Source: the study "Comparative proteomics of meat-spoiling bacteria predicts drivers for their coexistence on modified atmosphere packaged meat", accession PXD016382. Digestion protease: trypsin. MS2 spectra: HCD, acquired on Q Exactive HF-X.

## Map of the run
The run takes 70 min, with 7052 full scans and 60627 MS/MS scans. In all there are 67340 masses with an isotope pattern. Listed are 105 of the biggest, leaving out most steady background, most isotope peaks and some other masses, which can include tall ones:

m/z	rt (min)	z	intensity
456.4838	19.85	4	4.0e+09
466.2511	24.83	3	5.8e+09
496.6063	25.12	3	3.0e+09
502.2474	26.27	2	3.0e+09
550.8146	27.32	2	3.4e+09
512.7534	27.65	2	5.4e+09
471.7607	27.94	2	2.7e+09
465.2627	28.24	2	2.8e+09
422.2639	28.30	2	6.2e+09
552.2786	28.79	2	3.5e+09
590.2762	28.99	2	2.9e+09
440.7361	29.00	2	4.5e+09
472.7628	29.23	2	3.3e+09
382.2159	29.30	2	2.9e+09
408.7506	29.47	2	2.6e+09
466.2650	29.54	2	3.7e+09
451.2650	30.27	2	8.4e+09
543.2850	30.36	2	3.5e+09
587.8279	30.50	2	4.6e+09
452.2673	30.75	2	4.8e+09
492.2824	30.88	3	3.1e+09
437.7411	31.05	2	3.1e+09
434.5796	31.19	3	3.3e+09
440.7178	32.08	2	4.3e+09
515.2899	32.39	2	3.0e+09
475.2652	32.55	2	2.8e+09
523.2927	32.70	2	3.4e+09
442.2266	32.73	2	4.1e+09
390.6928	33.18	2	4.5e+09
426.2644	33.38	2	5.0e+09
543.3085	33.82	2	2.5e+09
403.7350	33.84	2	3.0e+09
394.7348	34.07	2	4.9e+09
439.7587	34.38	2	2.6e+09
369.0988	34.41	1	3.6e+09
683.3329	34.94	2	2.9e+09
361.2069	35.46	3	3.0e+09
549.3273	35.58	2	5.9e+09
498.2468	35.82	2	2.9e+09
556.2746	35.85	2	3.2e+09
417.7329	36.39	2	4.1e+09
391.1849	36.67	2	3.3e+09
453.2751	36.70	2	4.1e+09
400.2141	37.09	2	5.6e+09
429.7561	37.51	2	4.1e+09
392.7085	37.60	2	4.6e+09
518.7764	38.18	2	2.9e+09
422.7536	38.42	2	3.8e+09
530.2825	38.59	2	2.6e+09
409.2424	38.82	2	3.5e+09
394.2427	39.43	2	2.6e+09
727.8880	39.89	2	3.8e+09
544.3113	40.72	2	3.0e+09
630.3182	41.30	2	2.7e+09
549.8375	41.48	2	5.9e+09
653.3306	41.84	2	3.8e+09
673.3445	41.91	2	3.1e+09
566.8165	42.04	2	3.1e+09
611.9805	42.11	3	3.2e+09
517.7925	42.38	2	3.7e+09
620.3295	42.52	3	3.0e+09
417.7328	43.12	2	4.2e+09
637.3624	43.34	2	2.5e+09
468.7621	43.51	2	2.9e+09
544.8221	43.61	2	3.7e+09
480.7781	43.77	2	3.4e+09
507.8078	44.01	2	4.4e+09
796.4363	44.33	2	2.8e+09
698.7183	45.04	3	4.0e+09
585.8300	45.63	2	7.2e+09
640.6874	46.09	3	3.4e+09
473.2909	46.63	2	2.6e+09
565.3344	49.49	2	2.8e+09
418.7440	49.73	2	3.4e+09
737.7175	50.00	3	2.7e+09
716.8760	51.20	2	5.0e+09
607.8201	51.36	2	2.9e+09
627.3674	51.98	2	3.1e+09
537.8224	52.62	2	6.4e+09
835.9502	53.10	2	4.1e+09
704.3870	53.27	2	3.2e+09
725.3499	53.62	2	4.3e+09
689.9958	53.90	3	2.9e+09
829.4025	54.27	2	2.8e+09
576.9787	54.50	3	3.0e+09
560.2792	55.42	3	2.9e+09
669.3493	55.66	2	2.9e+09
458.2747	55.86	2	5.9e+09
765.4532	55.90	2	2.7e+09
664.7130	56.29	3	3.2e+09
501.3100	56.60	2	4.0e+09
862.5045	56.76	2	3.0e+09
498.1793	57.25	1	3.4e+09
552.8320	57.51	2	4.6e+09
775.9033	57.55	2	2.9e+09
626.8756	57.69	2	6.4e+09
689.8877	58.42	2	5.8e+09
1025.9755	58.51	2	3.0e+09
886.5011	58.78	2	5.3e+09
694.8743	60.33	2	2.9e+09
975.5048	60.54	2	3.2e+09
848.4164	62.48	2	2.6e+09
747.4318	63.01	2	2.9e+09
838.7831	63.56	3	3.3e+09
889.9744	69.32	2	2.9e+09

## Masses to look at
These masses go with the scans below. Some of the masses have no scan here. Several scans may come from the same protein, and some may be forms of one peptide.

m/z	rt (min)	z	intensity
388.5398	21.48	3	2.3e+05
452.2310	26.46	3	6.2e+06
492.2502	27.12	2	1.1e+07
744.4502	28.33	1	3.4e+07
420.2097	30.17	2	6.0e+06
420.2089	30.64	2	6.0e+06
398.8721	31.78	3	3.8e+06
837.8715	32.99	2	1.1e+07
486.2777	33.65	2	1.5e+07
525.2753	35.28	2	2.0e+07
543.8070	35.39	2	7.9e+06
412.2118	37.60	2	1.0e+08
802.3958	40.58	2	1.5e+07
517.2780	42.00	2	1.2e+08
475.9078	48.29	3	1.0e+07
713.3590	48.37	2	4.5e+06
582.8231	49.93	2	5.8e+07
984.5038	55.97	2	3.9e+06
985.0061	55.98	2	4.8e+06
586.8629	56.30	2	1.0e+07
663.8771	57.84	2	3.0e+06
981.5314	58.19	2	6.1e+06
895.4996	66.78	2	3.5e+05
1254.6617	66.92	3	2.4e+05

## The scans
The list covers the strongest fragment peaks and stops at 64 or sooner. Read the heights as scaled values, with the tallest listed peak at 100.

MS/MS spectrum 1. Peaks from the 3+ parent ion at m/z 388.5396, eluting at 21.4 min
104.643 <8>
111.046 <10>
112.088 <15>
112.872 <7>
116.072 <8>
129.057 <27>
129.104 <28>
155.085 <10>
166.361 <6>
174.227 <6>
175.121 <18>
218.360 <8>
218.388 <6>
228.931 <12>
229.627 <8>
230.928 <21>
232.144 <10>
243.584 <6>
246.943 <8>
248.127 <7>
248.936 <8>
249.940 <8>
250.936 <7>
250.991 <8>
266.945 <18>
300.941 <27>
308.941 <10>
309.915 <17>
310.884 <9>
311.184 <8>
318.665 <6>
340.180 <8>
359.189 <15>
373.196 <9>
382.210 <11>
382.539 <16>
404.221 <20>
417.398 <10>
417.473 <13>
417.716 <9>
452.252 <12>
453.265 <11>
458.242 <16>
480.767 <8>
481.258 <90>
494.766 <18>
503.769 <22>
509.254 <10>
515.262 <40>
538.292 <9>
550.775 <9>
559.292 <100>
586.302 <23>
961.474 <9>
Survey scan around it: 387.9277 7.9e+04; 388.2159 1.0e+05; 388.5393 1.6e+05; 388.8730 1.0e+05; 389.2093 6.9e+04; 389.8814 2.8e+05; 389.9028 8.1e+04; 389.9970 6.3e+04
Matched peaks: no assignments
Peptide matches: unassigned

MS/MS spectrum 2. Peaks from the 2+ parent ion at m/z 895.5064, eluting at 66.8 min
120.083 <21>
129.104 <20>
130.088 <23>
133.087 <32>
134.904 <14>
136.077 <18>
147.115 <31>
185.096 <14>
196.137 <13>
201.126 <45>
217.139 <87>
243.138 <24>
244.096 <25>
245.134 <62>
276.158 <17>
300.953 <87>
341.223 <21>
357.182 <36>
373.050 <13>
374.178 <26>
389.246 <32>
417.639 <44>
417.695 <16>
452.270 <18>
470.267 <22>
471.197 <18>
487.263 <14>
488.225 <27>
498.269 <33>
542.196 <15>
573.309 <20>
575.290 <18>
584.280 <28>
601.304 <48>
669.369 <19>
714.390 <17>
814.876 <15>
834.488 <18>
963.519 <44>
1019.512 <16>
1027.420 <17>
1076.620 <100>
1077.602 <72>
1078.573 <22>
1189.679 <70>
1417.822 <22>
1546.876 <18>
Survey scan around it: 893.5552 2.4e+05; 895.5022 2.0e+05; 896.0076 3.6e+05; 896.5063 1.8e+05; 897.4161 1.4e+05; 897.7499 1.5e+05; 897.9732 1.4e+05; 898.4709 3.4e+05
Matched peaks:
mz,ion
147.115,y1 +K
276.158,y2 +E
389.246,y3 +I
834.488,y7
963.519,y8 +E
1076.620,y9 +I
1189.679,y10 +I
245.134,b2 +ML
374.178,b3 +E
488.225,b4 +N
601.304,b5 +L
714.390,b6 +I
129.104,y1-H2O
130.088,y1-NH3
471.197,b4-NH3
584.280,b5-NH3
217.139,a2
573.309,a5
243.138,LE internal
244.096,EN internal
341.223,NLI internal
357.182,LEN internal
470.267,LENL internal
120.083,Imm-F
Peptide matches:
#1 MLENLIIENFAIIEK [99%]
Protein: DNA repair protein RecN (recN, A0AB35G050)

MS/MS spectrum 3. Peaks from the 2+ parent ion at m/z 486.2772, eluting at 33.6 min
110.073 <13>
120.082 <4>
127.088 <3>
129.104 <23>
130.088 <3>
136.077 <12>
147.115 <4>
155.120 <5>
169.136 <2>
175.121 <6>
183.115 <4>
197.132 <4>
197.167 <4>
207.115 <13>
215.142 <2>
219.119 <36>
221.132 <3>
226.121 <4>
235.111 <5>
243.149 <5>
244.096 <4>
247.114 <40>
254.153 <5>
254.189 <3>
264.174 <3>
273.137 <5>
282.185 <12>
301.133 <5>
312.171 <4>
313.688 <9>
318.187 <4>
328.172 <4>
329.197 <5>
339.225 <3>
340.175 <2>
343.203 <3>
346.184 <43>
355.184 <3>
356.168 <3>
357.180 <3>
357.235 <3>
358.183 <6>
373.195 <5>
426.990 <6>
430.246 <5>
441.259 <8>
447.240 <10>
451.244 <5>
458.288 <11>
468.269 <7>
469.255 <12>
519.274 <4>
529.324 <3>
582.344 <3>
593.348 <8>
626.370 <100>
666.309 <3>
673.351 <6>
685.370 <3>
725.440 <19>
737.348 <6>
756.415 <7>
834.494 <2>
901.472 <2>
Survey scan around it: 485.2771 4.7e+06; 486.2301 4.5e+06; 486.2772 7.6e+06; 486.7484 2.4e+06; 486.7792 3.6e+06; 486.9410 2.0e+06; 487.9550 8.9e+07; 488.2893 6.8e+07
Matched peaks:
mz,ion
175.121,y1 +R
329.197,y3 +PG
430.246,y4 +T
626.370,y6 +PV
313.688,y6++
725.440,y7 +V
247.114,b2 +M(+15.99)V
346.184,b3 +V
312.171,y3-NH3
207.115,y4-NH3++
183.115,b2-CH4SO
282.185,b3-CH4SO
328.172,b3-H2O
219.119,a2
318.187,a3
169.136,VP-CO internal
197.132,VP internal
Peptide matches:
#1 M(+15.99)VVPVTPGR [99%]
Protein: HPr kinase/phosphorylase (hprK, A0AB35FYP4)

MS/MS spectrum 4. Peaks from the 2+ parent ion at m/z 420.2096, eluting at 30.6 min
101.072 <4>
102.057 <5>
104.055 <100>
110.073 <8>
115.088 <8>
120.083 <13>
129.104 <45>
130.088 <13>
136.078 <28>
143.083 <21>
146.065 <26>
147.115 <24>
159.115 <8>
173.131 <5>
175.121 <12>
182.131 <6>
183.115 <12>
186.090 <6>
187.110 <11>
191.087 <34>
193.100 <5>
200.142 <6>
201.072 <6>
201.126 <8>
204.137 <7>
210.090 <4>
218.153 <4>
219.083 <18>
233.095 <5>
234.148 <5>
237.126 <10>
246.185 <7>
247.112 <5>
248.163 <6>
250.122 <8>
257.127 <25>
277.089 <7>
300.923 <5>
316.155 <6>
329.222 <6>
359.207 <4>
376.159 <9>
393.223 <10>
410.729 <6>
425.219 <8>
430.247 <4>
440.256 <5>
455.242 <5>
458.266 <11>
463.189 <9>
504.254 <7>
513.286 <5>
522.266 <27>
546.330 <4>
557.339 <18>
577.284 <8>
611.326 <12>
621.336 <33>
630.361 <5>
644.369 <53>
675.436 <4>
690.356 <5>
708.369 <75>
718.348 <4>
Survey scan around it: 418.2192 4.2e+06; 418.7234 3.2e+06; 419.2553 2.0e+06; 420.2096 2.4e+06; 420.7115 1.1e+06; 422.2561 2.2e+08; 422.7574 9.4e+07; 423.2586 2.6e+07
Matched peaks:
mz,ion
147.115,y1 +K
246.185,y2 +V
393.223,y3 +M(+15.99)
522.266,y4 +E
621.336,y5 +V
708.369,y6 +S
219.083,b2 +MS
129.104,y1-H2O
130.088,y1-NH3
329.222,y3-CH4SO
458.266,y4-CH4SO
504.254,y4-H2O
557.339,y5-CH4SO
644.369,y6-CH4SO
690.356,y6-H2O
201.072,b2-H2O
191.087,a2
159.115,SV-CO internal
187.110,SV internal
277.089,EM(+15.99) internal
316.155,SVE internal
376.159,VEM(+15.99) internal
463.189,SVEM(+15.99) internal
102.057,Imm-E
104.055,Imm-M
Peptide matches:
#1 MSVEM(+15.99)VK [99%]
Protein: HPr kinase/phosphorylase (hprK, A0AB35FYP4)

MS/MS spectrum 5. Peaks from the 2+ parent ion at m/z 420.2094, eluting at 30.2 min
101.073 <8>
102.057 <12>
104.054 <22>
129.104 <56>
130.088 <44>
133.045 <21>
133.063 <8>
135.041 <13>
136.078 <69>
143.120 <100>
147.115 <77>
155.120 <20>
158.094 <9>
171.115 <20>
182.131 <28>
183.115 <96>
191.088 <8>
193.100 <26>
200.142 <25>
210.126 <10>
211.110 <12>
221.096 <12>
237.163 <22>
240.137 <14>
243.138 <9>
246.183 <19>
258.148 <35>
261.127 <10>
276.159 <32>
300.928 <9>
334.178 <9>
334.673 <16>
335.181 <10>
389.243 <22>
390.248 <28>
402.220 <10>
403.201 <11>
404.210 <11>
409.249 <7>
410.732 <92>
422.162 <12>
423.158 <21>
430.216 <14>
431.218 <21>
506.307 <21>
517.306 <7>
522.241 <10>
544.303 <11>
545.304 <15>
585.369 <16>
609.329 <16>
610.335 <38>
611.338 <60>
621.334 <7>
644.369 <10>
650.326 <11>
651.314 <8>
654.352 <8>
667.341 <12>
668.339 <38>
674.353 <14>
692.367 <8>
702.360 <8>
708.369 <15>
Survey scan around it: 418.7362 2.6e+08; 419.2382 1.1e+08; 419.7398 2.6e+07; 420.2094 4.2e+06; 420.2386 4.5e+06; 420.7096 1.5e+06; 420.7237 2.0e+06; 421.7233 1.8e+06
Same precursor as scan 4 and at about the same time. Recurring here: scan 4's y1, y2, y5 and y6.
Matched peaks:
mz,ion
147.115,y1 +K
246.183,y2 +V
621.334,y5 +VEM(+15.99)
708.369,y6 +S
130.088,y1-NH3
191.088,a2
104.054,Imm-M
Peptide matches:
#1 MSVEM(+15.99)VK [50%]
#2 M(+15.99)SVEMVK [40%]
The doubt is over which residue is modified.
Protein: HPr kinase/phosphorylase (hprK, A0AB35FYP4)

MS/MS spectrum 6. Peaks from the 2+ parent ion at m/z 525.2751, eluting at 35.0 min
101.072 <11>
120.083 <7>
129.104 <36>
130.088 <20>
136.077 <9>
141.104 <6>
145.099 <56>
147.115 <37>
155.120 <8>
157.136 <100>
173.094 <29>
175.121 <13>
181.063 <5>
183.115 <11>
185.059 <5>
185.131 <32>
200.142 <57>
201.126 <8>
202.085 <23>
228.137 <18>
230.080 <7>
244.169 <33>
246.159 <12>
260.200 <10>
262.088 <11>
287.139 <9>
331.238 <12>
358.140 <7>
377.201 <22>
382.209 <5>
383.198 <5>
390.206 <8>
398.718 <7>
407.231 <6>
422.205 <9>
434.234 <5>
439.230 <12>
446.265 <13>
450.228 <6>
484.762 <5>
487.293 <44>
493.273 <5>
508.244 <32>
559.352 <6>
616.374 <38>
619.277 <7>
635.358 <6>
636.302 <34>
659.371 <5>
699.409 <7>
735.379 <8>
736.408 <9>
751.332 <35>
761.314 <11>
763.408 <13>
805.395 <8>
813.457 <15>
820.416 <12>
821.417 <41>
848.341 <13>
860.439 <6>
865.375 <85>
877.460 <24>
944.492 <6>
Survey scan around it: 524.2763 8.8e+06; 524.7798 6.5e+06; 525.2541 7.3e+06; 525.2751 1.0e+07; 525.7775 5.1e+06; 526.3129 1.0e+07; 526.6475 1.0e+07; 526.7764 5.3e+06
Matched peaks:
mz,ion
147.115,y1 +K
260.200,y2 +L
331.238,y3 +A
446.265,y4 +D
559.352,y5 +I
616.374,y6 +G
763.408,y7 +M(+15.99)
382.209,y7++
877.460,y8 +N
439.230,y8++
173.094,b2 +TA
287.139,b3 +N
129.104,y1-H2O
130.088,y1-NH3
699.409,y7-CH4SO
813.457,y8-CH4SO
407.231,y8-CH4SO++
145.099,a2
493.273,p-CH4SO++
Peptide matches:
#1 TANM(+15.99)GIDALK [99%]
Protein: HPr kinase/phosphorylase (hprK, A0AB35FYP4)
Probable second peptide in the scan: ALNDQMMAR, charge 2, m/z 525.25; its peaks: y1 175.121, b2 185.131, y2 246.159, y3 377.201, y4 508.244, y5 636.302, y6 751.332, y7 865.375

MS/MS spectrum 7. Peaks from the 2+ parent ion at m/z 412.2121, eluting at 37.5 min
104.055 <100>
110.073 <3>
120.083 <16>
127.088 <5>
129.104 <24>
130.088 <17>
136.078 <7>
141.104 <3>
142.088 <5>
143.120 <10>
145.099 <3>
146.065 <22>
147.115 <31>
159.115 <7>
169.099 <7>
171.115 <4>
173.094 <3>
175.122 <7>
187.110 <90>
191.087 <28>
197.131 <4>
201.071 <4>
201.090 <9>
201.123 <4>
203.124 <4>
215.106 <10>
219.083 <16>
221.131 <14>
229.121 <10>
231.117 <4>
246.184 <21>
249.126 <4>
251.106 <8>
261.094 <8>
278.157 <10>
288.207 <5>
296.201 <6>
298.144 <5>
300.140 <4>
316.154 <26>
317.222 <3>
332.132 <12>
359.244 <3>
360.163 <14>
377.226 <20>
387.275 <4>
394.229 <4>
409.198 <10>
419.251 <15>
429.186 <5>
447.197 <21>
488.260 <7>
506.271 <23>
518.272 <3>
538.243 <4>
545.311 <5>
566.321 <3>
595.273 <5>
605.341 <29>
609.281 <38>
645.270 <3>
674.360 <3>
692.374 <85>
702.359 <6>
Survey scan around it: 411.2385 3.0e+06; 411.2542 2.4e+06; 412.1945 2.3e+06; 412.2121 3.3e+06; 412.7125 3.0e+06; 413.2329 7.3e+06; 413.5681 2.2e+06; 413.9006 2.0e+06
Against scan 4, this peptide measures about 16.00 Da lighter. The peaks in common include that scan's b2, y1 and y2. Moved by the same mass: scan 4's y3 to 377.226, y4 to 506.271, y5 to 605.341, y6 to 692.374.
Matched peaks:
mz,ion
147.115,y1 +K
246.184,y2 +V
377.226,y3 +M
506.271,y4 +E
605.341,y5 +V
692.374,y6 +S
219.083,b2 +MS
447.197,b4 +VE
129.104,y1-H2O
130.088,y1-NH3
488.260,y4-H2O
674.360,y6-H2O
201.071,b2-H2O
300.140,b3-H2O
429.186,b4-H2O
191.087,a2
159.115,SV-CO internal
169.099,SV-H2O internal
187.110,SV internal
229.121,VE internal
261.094,EM internal
298.144,SVE-H2O internal
316.154,SVE internal
360.163,VEM internal
104.055,Imm-M
Peptide matches:
#1 MSVEMVK [99%]
Protein: HPr kinase/phosphorylase (hprK, A0AB35FYP4)

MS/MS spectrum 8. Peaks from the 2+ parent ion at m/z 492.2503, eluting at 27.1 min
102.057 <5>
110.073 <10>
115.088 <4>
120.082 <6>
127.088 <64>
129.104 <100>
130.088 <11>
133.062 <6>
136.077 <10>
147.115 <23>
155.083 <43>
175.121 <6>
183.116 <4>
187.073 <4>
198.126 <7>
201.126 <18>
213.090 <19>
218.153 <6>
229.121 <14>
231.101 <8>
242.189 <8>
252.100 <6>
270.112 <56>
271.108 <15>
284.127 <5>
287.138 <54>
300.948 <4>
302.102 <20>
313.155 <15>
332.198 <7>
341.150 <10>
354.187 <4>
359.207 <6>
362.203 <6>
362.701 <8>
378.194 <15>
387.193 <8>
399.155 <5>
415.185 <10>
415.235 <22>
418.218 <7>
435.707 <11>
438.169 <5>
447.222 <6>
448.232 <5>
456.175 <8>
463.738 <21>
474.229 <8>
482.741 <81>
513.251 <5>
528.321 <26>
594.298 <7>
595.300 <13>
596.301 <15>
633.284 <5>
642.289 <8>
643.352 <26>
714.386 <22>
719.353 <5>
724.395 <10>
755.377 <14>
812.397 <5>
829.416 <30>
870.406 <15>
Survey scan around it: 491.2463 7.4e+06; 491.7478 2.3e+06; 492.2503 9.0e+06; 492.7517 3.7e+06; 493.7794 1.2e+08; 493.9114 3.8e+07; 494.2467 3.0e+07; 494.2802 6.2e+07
Matched peaks:
mz,ion
271.108,y2 +HD
513.251,y4 +NK
642.289,y5 +E
755.377,y6 +L
378.194,y6++
870.406,y7 +D
435.707,y7++
229.121,b2 +ID
201.126,a2
102.057,Imm-E
110.073,Imm-H
Peptide matches:
#1 IDLENKHD [90%]
Protein: HPr kinase/phosphorylase (hprK, A0AB35FYP4)

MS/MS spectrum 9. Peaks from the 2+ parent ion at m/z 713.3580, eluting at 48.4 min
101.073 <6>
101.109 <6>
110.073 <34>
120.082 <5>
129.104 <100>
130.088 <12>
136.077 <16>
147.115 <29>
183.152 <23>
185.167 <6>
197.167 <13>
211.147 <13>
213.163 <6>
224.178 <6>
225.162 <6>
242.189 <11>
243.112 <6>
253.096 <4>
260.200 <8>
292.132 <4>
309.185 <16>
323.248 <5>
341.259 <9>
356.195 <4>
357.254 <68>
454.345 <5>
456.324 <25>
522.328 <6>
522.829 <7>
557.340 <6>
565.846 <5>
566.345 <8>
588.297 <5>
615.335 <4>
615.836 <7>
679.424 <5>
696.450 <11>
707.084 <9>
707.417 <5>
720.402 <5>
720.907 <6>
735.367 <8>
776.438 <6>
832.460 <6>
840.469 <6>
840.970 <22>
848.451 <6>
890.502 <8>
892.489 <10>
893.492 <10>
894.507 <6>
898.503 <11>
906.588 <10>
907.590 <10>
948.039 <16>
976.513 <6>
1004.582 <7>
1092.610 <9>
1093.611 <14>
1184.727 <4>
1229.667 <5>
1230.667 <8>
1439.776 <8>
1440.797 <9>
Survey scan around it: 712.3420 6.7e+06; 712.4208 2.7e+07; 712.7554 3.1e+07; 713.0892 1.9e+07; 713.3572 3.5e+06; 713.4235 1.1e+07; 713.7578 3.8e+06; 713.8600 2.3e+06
Matched peaks:
mz,ion
588.297,y4
735.367,y5 +F
848.451,y6 +I
976.513,y7 +Q
110.073,Imm-H
120.082,Imm-F
136.077,Imm-Y
Peptide matches:
#1 SAYQQIFHEFR [90%]
Protein: DNA repair protein RecN (recN, A0AB35G050)

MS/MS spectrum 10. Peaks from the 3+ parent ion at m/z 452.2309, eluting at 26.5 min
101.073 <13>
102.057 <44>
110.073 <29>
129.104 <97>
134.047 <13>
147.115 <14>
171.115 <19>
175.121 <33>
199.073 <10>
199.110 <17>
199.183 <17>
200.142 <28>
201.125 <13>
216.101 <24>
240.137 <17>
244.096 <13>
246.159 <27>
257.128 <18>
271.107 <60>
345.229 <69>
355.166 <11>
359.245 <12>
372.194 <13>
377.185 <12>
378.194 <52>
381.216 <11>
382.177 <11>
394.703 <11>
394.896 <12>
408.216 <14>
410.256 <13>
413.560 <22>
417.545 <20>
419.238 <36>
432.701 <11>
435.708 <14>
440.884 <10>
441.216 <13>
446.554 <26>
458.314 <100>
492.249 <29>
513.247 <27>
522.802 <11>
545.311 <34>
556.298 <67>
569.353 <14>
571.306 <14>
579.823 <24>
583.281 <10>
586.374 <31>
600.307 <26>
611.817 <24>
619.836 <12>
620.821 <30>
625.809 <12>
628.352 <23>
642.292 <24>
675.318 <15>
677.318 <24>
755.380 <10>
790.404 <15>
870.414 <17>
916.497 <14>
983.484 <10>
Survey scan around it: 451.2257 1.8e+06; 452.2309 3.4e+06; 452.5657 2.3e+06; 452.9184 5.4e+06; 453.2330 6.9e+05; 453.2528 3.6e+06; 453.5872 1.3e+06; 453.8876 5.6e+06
Against scan 8, this peptide measures about 371.18 Da heavier. Shared peaks include that scan's y2, y4, y5, y6, y6++, y7 and y7++. Moved by the same mass: scan 8's b2 to 600.307 (b5 here).
Matched peaks:
mz,ion
134.047,y1 +D
271.107,y2 +H
513.247,y4 +NK
257.128,y4++
642.292,y5 +E
755.380,y6 +L
378.194,y6++
870.414,y7 +D
435.708,y7++
983.484,y8 +I
492.249,y8++
556.298,y9++ +K
620.821,y10++ +E
244.096,b2 +NE
372.194,b3 +K
600.307,b5 +ID
382.177,y3-NH3
611.817,y10-H2O++
355.166,b3-NH3
583.281,b5-NH3
216.101,a2
446.554,p-NH3+++
102.057,Imm-E
110.073,Imm-H
Peptide matches:
#1 NEKIDLENKHD [99%]
Protein: HPr kinase/phosphorylase (hprK, A0AB35FYP4)
Probable second peptide in the scan: TPNKDNTQLVAR, charge 3, m/z 452.92; its peaks: y1 175.121, b2 199.110, y2 246.159, y3 345.229, y4 458.314, y5 586.374, y8 916.497

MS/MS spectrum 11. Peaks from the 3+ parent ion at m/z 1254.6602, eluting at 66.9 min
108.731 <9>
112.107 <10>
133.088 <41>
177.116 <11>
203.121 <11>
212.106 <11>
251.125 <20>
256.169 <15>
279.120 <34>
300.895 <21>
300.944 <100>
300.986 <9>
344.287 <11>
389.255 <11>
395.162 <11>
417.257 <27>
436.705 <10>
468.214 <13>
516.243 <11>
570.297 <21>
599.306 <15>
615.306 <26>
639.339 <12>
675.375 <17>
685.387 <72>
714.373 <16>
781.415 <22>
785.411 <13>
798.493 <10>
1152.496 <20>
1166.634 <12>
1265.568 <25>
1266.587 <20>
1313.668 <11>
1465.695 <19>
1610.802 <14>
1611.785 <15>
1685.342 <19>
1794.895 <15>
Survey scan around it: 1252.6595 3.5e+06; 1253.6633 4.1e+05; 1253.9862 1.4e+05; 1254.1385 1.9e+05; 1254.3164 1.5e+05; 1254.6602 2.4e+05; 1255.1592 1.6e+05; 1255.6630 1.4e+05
Matched peaks: no assignments
Peptide matches: none found

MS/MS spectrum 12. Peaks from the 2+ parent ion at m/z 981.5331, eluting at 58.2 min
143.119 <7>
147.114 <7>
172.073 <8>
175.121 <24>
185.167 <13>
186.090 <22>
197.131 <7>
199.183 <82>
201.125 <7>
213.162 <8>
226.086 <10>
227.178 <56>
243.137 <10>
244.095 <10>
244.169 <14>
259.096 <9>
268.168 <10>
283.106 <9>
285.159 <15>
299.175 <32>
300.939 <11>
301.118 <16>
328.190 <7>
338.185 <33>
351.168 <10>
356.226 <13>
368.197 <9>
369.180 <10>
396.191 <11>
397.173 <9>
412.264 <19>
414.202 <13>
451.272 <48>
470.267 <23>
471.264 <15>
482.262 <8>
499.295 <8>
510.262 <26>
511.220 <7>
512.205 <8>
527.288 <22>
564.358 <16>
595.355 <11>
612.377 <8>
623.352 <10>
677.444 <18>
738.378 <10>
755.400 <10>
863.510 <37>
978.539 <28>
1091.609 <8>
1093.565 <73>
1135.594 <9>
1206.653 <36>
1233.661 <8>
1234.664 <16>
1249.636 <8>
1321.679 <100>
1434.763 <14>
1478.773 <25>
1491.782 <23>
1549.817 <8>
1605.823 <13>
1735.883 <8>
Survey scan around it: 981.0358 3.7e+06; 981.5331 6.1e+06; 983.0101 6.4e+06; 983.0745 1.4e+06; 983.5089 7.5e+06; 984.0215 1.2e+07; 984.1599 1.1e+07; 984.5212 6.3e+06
Matched peaks:
mz,ion
175.121,y1 +R
338.185,y2 +Y
451.272,y3 +I
564.358,y4 +I
677.444,y5 +L
863.510,y7 +GE
978.539,y8 +D
1093.565,y9 +D
1206.653,y10 +I
1321.679,y11 +D
1434.763,y12 +I
1491.782,y13 +G
1605.823,y14 +N
227.178,b2 +LI
356.226,b3 +E
470.267,b4 +N
527.288,b5 +G
755.400,b7 +ID
510.262,b5-NH3
623.352,b6-NH3
738.378,b7-NH3
199.183,a2
499.295,a5
172.073,NG internal
226.086,EN-H2O internal
243.137,IE internal
244.095,EN internal
283.106,ENG-H2O internal
285.159,NGI internal
301.118,ENG internal
414.202,IENG internal
Peptide matches:
#1 LIENGIDIDDGELIIYR picked at isotope +1 [99%]
Protein: DNA repair protein RecN (recN, A0AB35G050)

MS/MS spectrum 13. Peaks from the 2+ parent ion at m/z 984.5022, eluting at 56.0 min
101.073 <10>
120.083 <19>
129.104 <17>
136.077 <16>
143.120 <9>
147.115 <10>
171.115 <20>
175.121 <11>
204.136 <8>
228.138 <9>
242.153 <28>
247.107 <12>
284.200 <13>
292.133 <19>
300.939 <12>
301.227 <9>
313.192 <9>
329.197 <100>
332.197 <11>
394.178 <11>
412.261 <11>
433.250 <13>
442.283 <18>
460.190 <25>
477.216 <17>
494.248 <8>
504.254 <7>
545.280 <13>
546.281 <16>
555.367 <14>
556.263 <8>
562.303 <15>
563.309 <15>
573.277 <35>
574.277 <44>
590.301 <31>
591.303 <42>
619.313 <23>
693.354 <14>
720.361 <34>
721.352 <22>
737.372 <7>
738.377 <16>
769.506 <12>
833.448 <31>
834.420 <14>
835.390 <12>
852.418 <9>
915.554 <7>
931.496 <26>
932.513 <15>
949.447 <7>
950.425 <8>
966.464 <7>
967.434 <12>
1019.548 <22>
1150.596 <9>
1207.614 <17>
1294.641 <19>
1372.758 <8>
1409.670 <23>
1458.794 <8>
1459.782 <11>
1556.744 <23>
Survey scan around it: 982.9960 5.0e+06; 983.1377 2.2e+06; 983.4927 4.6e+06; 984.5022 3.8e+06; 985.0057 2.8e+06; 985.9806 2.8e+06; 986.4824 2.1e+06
Matched peaks:
mz,ion
147.115,y1 +K
204.136,y2 +G
332.197,y4 +GA
433.250,y5 +T
619.313,y7 +GE
720.361,y8 +T
833.448,y9 +L
932.513,y10 +V
1019.548,y11 +S
1150.596,y12 +M
1207.614,y13 +G
1294.641,y14 +S
1409.670,y15 +D
1556.744,y16 +F
171.115,b2 +VA
284.200,b3 +L
412.261,b4 +Q
949.447,b9
129.104,y1-H2O
143.120,a2
313.192,ALQ internal
504.254,LQFD internal
101.073,Imm-Q
120.083,Imm-F
Peptide matches:
#1 VALQFDSGMSVLTGETGAGK [99%]
Protein: DNA repair protein RecN (recN, A0AB35G050)

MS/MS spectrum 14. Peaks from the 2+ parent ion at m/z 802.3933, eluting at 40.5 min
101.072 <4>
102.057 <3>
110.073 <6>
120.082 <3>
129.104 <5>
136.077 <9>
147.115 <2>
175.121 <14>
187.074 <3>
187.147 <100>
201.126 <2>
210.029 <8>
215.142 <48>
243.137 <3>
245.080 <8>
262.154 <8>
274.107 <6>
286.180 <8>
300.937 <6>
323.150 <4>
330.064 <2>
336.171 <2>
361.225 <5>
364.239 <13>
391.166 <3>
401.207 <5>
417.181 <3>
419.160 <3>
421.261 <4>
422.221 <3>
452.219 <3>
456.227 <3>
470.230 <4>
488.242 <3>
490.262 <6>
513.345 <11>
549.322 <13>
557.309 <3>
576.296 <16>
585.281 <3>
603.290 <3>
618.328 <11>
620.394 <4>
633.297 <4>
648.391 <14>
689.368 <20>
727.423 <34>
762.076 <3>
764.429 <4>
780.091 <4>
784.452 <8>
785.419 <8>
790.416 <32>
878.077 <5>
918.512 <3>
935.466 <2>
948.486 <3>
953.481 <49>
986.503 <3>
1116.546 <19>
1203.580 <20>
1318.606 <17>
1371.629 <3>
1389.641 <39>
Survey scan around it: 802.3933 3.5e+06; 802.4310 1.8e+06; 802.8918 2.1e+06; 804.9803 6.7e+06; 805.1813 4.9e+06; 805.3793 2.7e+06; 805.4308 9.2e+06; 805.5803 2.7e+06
Matched peaks:
mz,ion
175.121,y1 +R
262.154,y2 +S
361.225,y3 +V
618.328,y5 +QE
689.368,y6 +A
790.416,y7 +T
953.481,y8 +Y
1116.546,y9 +Y
1203.580,y10 +S
1318.606,y11 +D
1389.641,y12 +A
215.142,b2 +TI
286.180,b3 +A
401.207,b4 +D
488.242,b5 +S
935.466,y8-H2O
1371.629,y12-H2O
470.230,b5-H2O
633.297,b6-H2O
187.147,a2
187.074,AD internal
274.107,ADS internal
101.072,Imm-Q
102.057,Imm-E
136.077,Imm-Y
Peptide matches:
#1 TIADSYYTAQEVSR [99%]
Protein: DNA repair protein RecN (recN, A0AB35G050)

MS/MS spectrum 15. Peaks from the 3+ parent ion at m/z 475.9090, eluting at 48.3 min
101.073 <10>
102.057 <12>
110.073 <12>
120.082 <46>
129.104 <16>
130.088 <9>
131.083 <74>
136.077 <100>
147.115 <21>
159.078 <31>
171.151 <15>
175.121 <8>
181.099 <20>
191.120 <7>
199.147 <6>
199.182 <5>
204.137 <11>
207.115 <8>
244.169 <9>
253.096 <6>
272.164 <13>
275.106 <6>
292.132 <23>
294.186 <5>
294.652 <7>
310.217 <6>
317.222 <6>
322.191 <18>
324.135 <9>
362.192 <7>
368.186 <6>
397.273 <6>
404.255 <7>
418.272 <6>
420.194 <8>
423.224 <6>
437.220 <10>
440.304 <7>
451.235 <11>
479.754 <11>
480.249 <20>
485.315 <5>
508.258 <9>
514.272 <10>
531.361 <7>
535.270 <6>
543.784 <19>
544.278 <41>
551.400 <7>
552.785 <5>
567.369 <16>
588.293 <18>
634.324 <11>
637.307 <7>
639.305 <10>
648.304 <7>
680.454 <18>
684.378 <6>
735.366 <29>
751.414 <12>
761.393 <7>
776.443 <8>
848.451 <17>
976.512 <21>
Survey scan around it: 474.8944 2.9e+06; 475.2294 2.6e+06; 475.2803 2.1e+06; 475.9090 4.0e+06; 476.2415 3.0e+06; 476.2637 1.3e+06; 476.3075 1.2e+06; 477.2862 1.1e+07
Same neutral mass as scan 9, at another charge and at about the same time. The peaks in common include scan 9's y4, y5, y6 and y7.
Matched peaks:
mz,ion
175.121,y1 +R
322.191,y2 +F
451.235,y3 +E
588.293,y4 +H
294.652,y4++
735.366,y5 +F
368.186,y5++
848.451,y6 +I
976.512,y7 +Q
552.785,y8++ +Q
634.324,y9++ +Y
159.078,b2 +SA
479.754,y7-H2O++
480.249,y7-NH3++
543.784,y8-H2O++
544.278,y8-NH3++
131.083,a2
292.132,YQ internal
420.194,YQQ internal
101.073,Imm-Q
102.057,Imm-E
110.073,Imm-H
120.082,Imm-F
136.077,Imm-Y
Peptide matches:
#1 SAYQQIFHEFR [99%]
Protein: DNA repair protein RecN (recN, A0AB35G050)
Probable second peptide in the scan: HDALAEFSEFEK, charge 3, m/z 474.90; its peaks: y1 147.115, b2 253.096, b3 324.135, b4 437.220, b5 508.258, y5 639.305

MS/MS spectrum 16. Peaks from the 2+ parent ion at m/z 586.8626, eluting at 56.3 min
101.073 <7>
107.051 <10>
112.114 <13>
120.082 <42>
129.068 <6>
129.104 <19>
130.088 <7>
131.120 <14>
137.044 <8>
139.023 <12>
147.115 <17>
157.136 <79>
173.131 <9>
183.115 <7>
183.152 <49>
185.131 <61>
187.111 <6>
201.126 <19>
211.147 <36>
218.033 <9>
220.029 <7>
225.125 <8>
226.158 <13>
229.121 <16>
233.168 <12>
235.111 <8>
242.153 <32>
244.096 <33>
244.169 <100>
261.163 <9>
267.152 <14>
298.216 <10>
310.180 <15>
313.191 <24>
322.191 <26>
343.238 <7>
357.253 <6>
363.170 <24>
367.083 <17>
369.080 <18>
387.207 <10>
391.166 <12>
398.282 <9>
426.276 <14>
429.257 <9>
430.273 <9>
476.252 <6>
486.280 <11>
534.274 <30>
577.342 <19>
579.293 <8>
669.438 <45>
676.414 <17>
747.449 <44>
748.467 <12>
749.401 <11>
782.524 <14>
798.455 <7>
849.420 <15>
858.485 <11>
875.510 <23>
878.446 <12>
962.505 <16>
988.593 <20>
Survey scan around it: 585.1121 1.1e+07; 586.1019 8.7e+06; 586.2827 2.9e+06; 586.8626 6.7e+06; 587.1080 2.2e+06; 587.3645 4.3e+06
Matched peaks:
mz,ion
147.115,y1 +K
244.169,y2 +P
343.238,y3 +V
430.273,y4 +S
577.342,y5 +F
676.414,y6 +V
747.449,y7 +A
875.510,y8 +Q
988.593,y9 +L
185.131,b2 +AI
298.216,b3 +L
426.276,b4 +Q
129.104,y1-H2O
130.088,y1-NH3
226.158,y2-H2O
858.485,y8-NH3
429.257,y8-H2O++
157.136,a2
398.282,a4
187.111,SV internal
235.111,FS internal
242.153,LQ internal
313.191,LQA internal
101.073,Imm-Q
120.082,Imm-F
Peptide matches:
#1 AILQAVFSVPK [99%]
Protein: DNA repair protein RecN (recN, A0AB35G050)

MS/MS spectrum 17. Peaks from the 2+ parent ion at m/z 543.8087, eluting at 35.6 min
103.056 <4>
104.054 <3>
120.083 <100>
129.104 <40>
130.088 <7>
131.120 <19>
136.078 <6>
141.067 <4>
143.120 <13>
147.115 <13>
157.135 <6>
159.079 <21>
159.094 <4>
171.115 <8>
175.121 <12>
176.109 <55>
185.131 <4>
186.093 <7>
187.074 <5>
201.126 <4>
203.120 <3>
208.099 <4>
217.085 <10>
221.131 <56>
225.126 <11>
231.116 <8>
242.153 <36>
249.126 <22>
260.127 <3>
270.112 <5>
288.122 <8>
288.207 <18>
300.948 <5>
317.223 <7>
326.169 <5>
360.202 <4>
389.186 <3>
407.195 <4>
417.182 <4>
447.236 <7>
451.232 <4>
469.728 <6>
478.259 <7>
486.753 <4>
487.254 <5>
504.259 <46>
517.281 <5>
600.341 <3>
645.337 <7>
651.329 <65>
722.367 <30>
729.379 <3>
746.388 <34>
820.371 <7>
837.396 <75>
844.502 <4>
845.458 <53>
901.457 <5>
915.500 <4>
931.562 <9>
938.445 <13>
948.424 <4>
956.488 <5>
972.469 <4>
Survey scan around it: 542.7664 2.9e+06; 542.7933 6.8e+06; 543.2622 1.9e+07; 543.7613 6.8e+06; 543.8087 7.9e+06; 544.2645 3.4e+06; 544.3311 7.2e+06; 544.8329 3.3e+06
Matched peaks:
mz,ion
175.121,y1 +R
288.207,y2 +L
517.281,y4 +ND
645.337,y5 +Q
746.388,y6 +T
845.458,y7 +V
242.153,b2 +LQ
956.488,y8-NH3
478.259,y8-H2O++
225.126,b2-NH3
Peptide matches:
#1 LQVTQNDLR [90%]
Protein: DNA repair protein RecN (recN, A0AB35G050)

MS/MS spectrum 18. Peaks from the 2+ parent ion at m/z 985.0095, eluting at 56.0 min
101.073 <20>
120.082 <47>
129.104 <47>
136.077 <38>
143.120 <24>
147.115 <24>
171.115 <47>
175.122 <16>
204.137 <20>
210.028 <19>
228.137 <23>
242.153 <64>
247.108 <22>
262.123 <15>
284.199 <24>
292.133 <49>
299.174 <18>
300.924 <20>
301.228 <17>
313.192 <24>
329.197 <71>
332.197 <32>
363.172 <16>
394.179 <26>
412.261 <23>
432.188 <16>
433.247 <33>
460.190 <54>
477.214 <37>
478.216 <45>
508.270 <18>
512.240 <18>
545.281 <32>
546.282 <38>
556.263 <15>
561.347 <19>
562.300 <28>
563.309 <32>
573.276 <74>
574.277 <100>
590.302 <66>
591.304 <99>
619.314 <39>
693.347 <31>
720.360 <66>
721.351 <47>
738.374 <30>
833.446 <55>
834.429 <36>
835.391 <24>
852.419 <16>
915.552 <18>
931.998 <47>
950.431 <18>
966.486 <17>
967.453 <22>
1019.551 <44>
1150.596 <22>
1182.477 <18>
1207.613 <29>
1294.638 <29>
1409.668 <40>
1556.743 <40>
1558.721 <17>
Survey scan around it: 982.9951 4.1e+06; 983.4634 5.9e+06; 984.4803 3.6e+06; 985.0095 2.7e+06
Matched peaks:
mz,ion
147.115,y1 +K
204.137,y2 +G
332.197,y4 +GA
433.247,y5 +T
619.314,y7 +GE
720.360,y8 +T
833.446,y9 +L
1019.551,y11 +SV
1150.596,y12 +M
1207.613,y13 +G
1294.638,y14 +S
1409.668,y15 +D
1556.743,y16 +F
171.115,b2 +VA
284.199,b3 +L
412.261,b4 +Q
129.104,y1-H2O
143.120,a2
313.192,ALQ internal
101.073,Imm-Q
120.082,Imm-F
Peptide matches:
#1 VALQFDSGMSVLTGETGAGK picked at isotope +1 [99%]
Protein: DNA repair protein RecN (recN, A0AB35G050)

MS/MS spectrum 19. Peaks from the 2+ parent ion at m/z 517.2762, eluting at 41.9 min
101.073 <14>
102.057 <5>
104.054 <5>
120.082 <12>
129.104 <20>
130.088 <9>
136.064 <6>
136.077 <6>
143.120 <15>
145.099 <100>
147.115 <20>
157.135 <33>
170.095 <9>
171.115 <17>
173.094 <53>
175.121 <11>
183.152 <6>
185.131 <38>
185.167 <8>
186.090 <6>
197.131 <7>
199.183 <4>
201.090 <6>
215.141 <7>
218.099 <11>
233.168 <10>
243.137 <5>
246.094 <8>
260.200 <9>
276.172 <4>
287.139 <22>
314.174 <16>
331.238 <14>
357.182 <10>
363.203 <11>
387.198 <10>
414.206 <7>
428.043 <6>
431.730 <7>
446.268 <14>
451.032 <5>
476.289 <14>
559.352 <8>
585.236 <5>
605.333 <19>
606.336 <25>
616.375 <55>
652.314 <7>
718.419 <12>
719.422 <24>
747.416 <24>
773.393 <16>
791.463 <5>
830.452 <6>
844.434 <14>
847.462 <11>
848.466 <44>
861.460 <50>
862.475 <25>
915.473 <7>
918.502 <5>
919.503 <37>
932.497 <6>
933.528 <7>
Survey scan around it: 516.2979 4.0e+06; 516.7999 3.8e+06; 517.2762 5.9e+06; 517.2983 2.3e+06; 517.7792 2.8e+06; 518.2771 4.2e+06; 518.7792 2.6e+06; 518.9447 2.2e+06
Relative to scan 6, the neutral mass is about 16.00 Da lighter. The peaks in common include scan 6's b2, b3, y1, y2, y3, y4, y5 and y6. Moved by the same mass: that scan's y7 to 747.416, y8 to 861.460.
Matched peaks:
mz,ion
147.115,y1 +K
260.200,y2 +L
331.238,y3 +A
446.268,y4 +D
559.352,y5 +I
616.375,y6 +G
747.416,y7 +M
861.460,y8 +N
932.497,y9 +A
173.094,b2 +TA
287.139,b3 +N
129.104,y1-H2O
130.088,y1-NH3
844.434,y8-NH3
915.473,y9-NH3
145.099,a2
143.120,GI-CO internal
171.115,GI internal
186.090,AN internal
218.099,NM-CO internal
246.094,NM internal
357.182,GIDA internal
104.054,Imm-M
Peptide matches:
#1 TANMGIDALK [99%]
Protein: HPr kinase/phosphorylase (hprK, A0AB35FYP4)
Probable second peptide in the scan: IAEIELSTR, charge 2, m/z 516.30; its peaks: y1 175.121, b2 185.131, y2 276.172, b3 314.174, y3 363.203, y4 476.289, y5 605.333, y6 718.419, y7 847.462, y8 918.502

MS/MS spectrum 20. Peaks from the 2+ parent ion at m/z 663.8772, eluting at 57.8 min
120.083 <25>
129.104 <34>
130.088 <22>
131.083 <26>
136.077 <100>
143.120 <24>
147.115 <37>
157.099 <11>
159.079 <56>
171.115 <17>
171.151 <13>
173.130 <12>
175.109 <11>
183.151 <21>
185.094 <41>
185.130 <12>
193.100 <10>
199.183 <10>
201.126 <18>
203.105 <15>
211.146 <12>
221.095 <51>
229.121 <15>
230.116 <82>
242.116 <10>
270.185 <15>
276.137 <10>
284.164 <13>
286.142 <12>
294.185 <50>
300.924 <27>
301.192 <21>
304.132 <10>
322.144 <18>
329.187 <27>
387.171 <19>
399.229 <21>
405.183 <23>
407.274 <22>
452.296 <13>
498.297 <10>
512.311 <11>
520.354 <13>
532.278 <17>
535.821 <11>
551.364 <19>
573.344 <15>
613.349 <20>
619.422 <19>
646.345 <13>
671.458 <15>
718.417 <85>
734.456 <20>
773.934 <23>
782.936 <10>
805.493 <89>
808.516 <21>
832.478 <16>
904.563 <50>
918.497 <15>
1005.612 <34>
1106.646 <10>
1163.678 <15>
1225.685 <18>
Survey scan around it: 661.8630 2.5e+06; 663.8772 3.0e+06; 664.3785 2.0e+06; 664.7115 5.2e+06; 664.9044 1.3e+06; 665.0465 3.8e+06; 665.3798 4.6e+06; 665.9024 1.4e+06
Matched peaks:
mz,ion
147.115,y1 +K
294.185,y2 +F
407.274,y3 +I
520.354,y4 +L
619.422,y5 +V
734.456,y6 +D
805.493,y7 +A
904.563,y8 +V
1005.612,y9 +T
1106.646,y10 +T
1163.678,y11 +G
221.095,b2 +YG
322.144,b3 +T
129.104,y1-H2O
130.088,y1-NH3
573.344,y11-H2O++
304.132,b3-H2O
405.183,b4-H2O
193.100,a2
286.142,VAD internal
399.229,ADVL internal
120.083,Imm-F
136.077,Imm-Y
Peptide matches:
#1 YGTTVADVLIFK [99%]
Protein: DNA repair protein RecN (recN, A0AB35G050)

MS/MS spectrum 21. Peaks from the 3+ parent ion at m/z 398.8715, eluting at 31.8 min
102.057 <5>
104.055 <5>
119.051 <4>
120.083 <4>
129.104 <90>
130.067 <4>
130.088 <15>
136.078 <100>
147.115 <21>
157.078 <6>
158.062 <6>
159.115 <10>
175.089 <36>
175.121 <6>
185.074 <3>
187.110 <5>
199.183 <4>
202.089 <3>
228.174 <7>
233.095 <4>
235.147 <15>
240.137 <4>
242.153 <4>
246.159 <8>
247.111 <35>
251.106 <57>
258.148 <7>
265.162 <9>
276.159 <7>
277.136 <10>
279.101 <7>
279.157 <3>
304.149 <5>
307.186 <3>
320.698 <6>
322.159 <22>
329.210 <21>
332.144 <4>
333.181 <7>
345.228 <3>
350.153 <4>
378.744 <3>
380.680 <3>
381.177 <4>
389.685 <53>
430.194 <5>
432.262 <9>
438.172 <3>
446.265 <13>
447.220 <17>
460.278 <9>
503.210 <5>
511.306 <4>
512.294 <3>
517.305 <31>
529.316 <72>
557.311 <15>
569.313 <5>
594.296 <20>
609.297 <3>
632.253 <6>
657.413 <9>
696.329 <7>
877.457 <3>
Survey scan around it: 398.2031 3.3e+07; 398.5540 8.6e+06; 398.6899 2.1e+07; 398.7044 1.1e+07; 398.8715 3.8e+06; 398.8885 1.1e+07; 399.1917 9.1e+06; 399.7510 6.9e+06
Matched peaks:
mz,ion
147.115,y1 +K
276.159,y2 +E
877.457,y7
130.088,y1-NH3
258.148,y2-H2O
130.067,y2-NH3++
104.055,Imm-M
Peptide matches:
#1 MSVEMVKNEK [30%]
Protein: HPr kinase/phosphorylase (hprK, A0AB35FYP4), if the peptide is right

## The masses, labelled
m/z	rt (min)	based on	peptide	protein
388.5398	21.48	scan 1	unknown	-
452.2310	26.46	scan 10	NEKIDLENKHD	hprK
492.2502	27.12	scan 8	IDLENKHD	hprK
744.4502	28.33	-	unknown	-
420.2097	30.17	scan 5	MSVEM(+15.99)VK (site uncertain)	hprK
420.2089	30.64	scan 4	MSVEM(+15.99)VK	hprK
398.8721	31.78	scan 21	MSVEMVKNEK (only a guess)	hprK, if the peptide is right
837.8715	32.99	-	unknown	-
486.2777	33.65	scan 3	M(+15.99)VVPVTPGR	hprK
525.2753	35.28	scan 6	TANM(+15.99)GIDALK	hprK
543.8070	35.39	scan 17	LQVTQNDLR	recN
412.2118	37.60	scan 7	MSVEMVK	hprK
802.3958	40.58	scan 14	TIADSYYTAQEVSR	recN
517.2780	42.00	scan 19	TANMGIDALK	hprK
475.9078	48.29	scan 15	SAYQQIFHEFR	recN
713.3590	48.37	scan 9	SAYQQIFHEFR	recN
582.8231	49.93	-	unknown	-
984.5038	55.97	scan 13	VALQFDSGMSVLTGETGAGK	recN
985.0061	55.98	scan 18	VALQFDSGMSVLTGETGAGK picked at isotope +1	recN
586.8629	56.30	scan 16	AILQAVFSVPK	recN
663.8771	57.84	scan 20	YGTTVADVLIFK	recN
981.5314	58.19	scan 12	LIENGIDIDDGELIIYR picked at isotope +1	recN
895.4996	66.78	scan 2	MLENLIIENFAIIEK	recN
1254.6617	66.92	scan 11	unknown	-

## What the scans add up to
- Scans 2, 9, 12, 13, 14, 15, 16, 17, 18 and 20: 8 peptides of DNA repair protein RecN (recN, A0AB35G050). These scans cover residues 1-35, 62-72, 80-96, 160-170, 271-284, 317-328 and 348-356 of its 560 residues.
- Scans 3, 4, 5, 6, 7, 8, 10 and 19: 5 peptides of HPr kinase/phosphorylase (hprK, A0AB35FYP4). These scans cover residues 265-273, 288-297 and 303-320 of its 320 residues. Scan 21 may belong here too.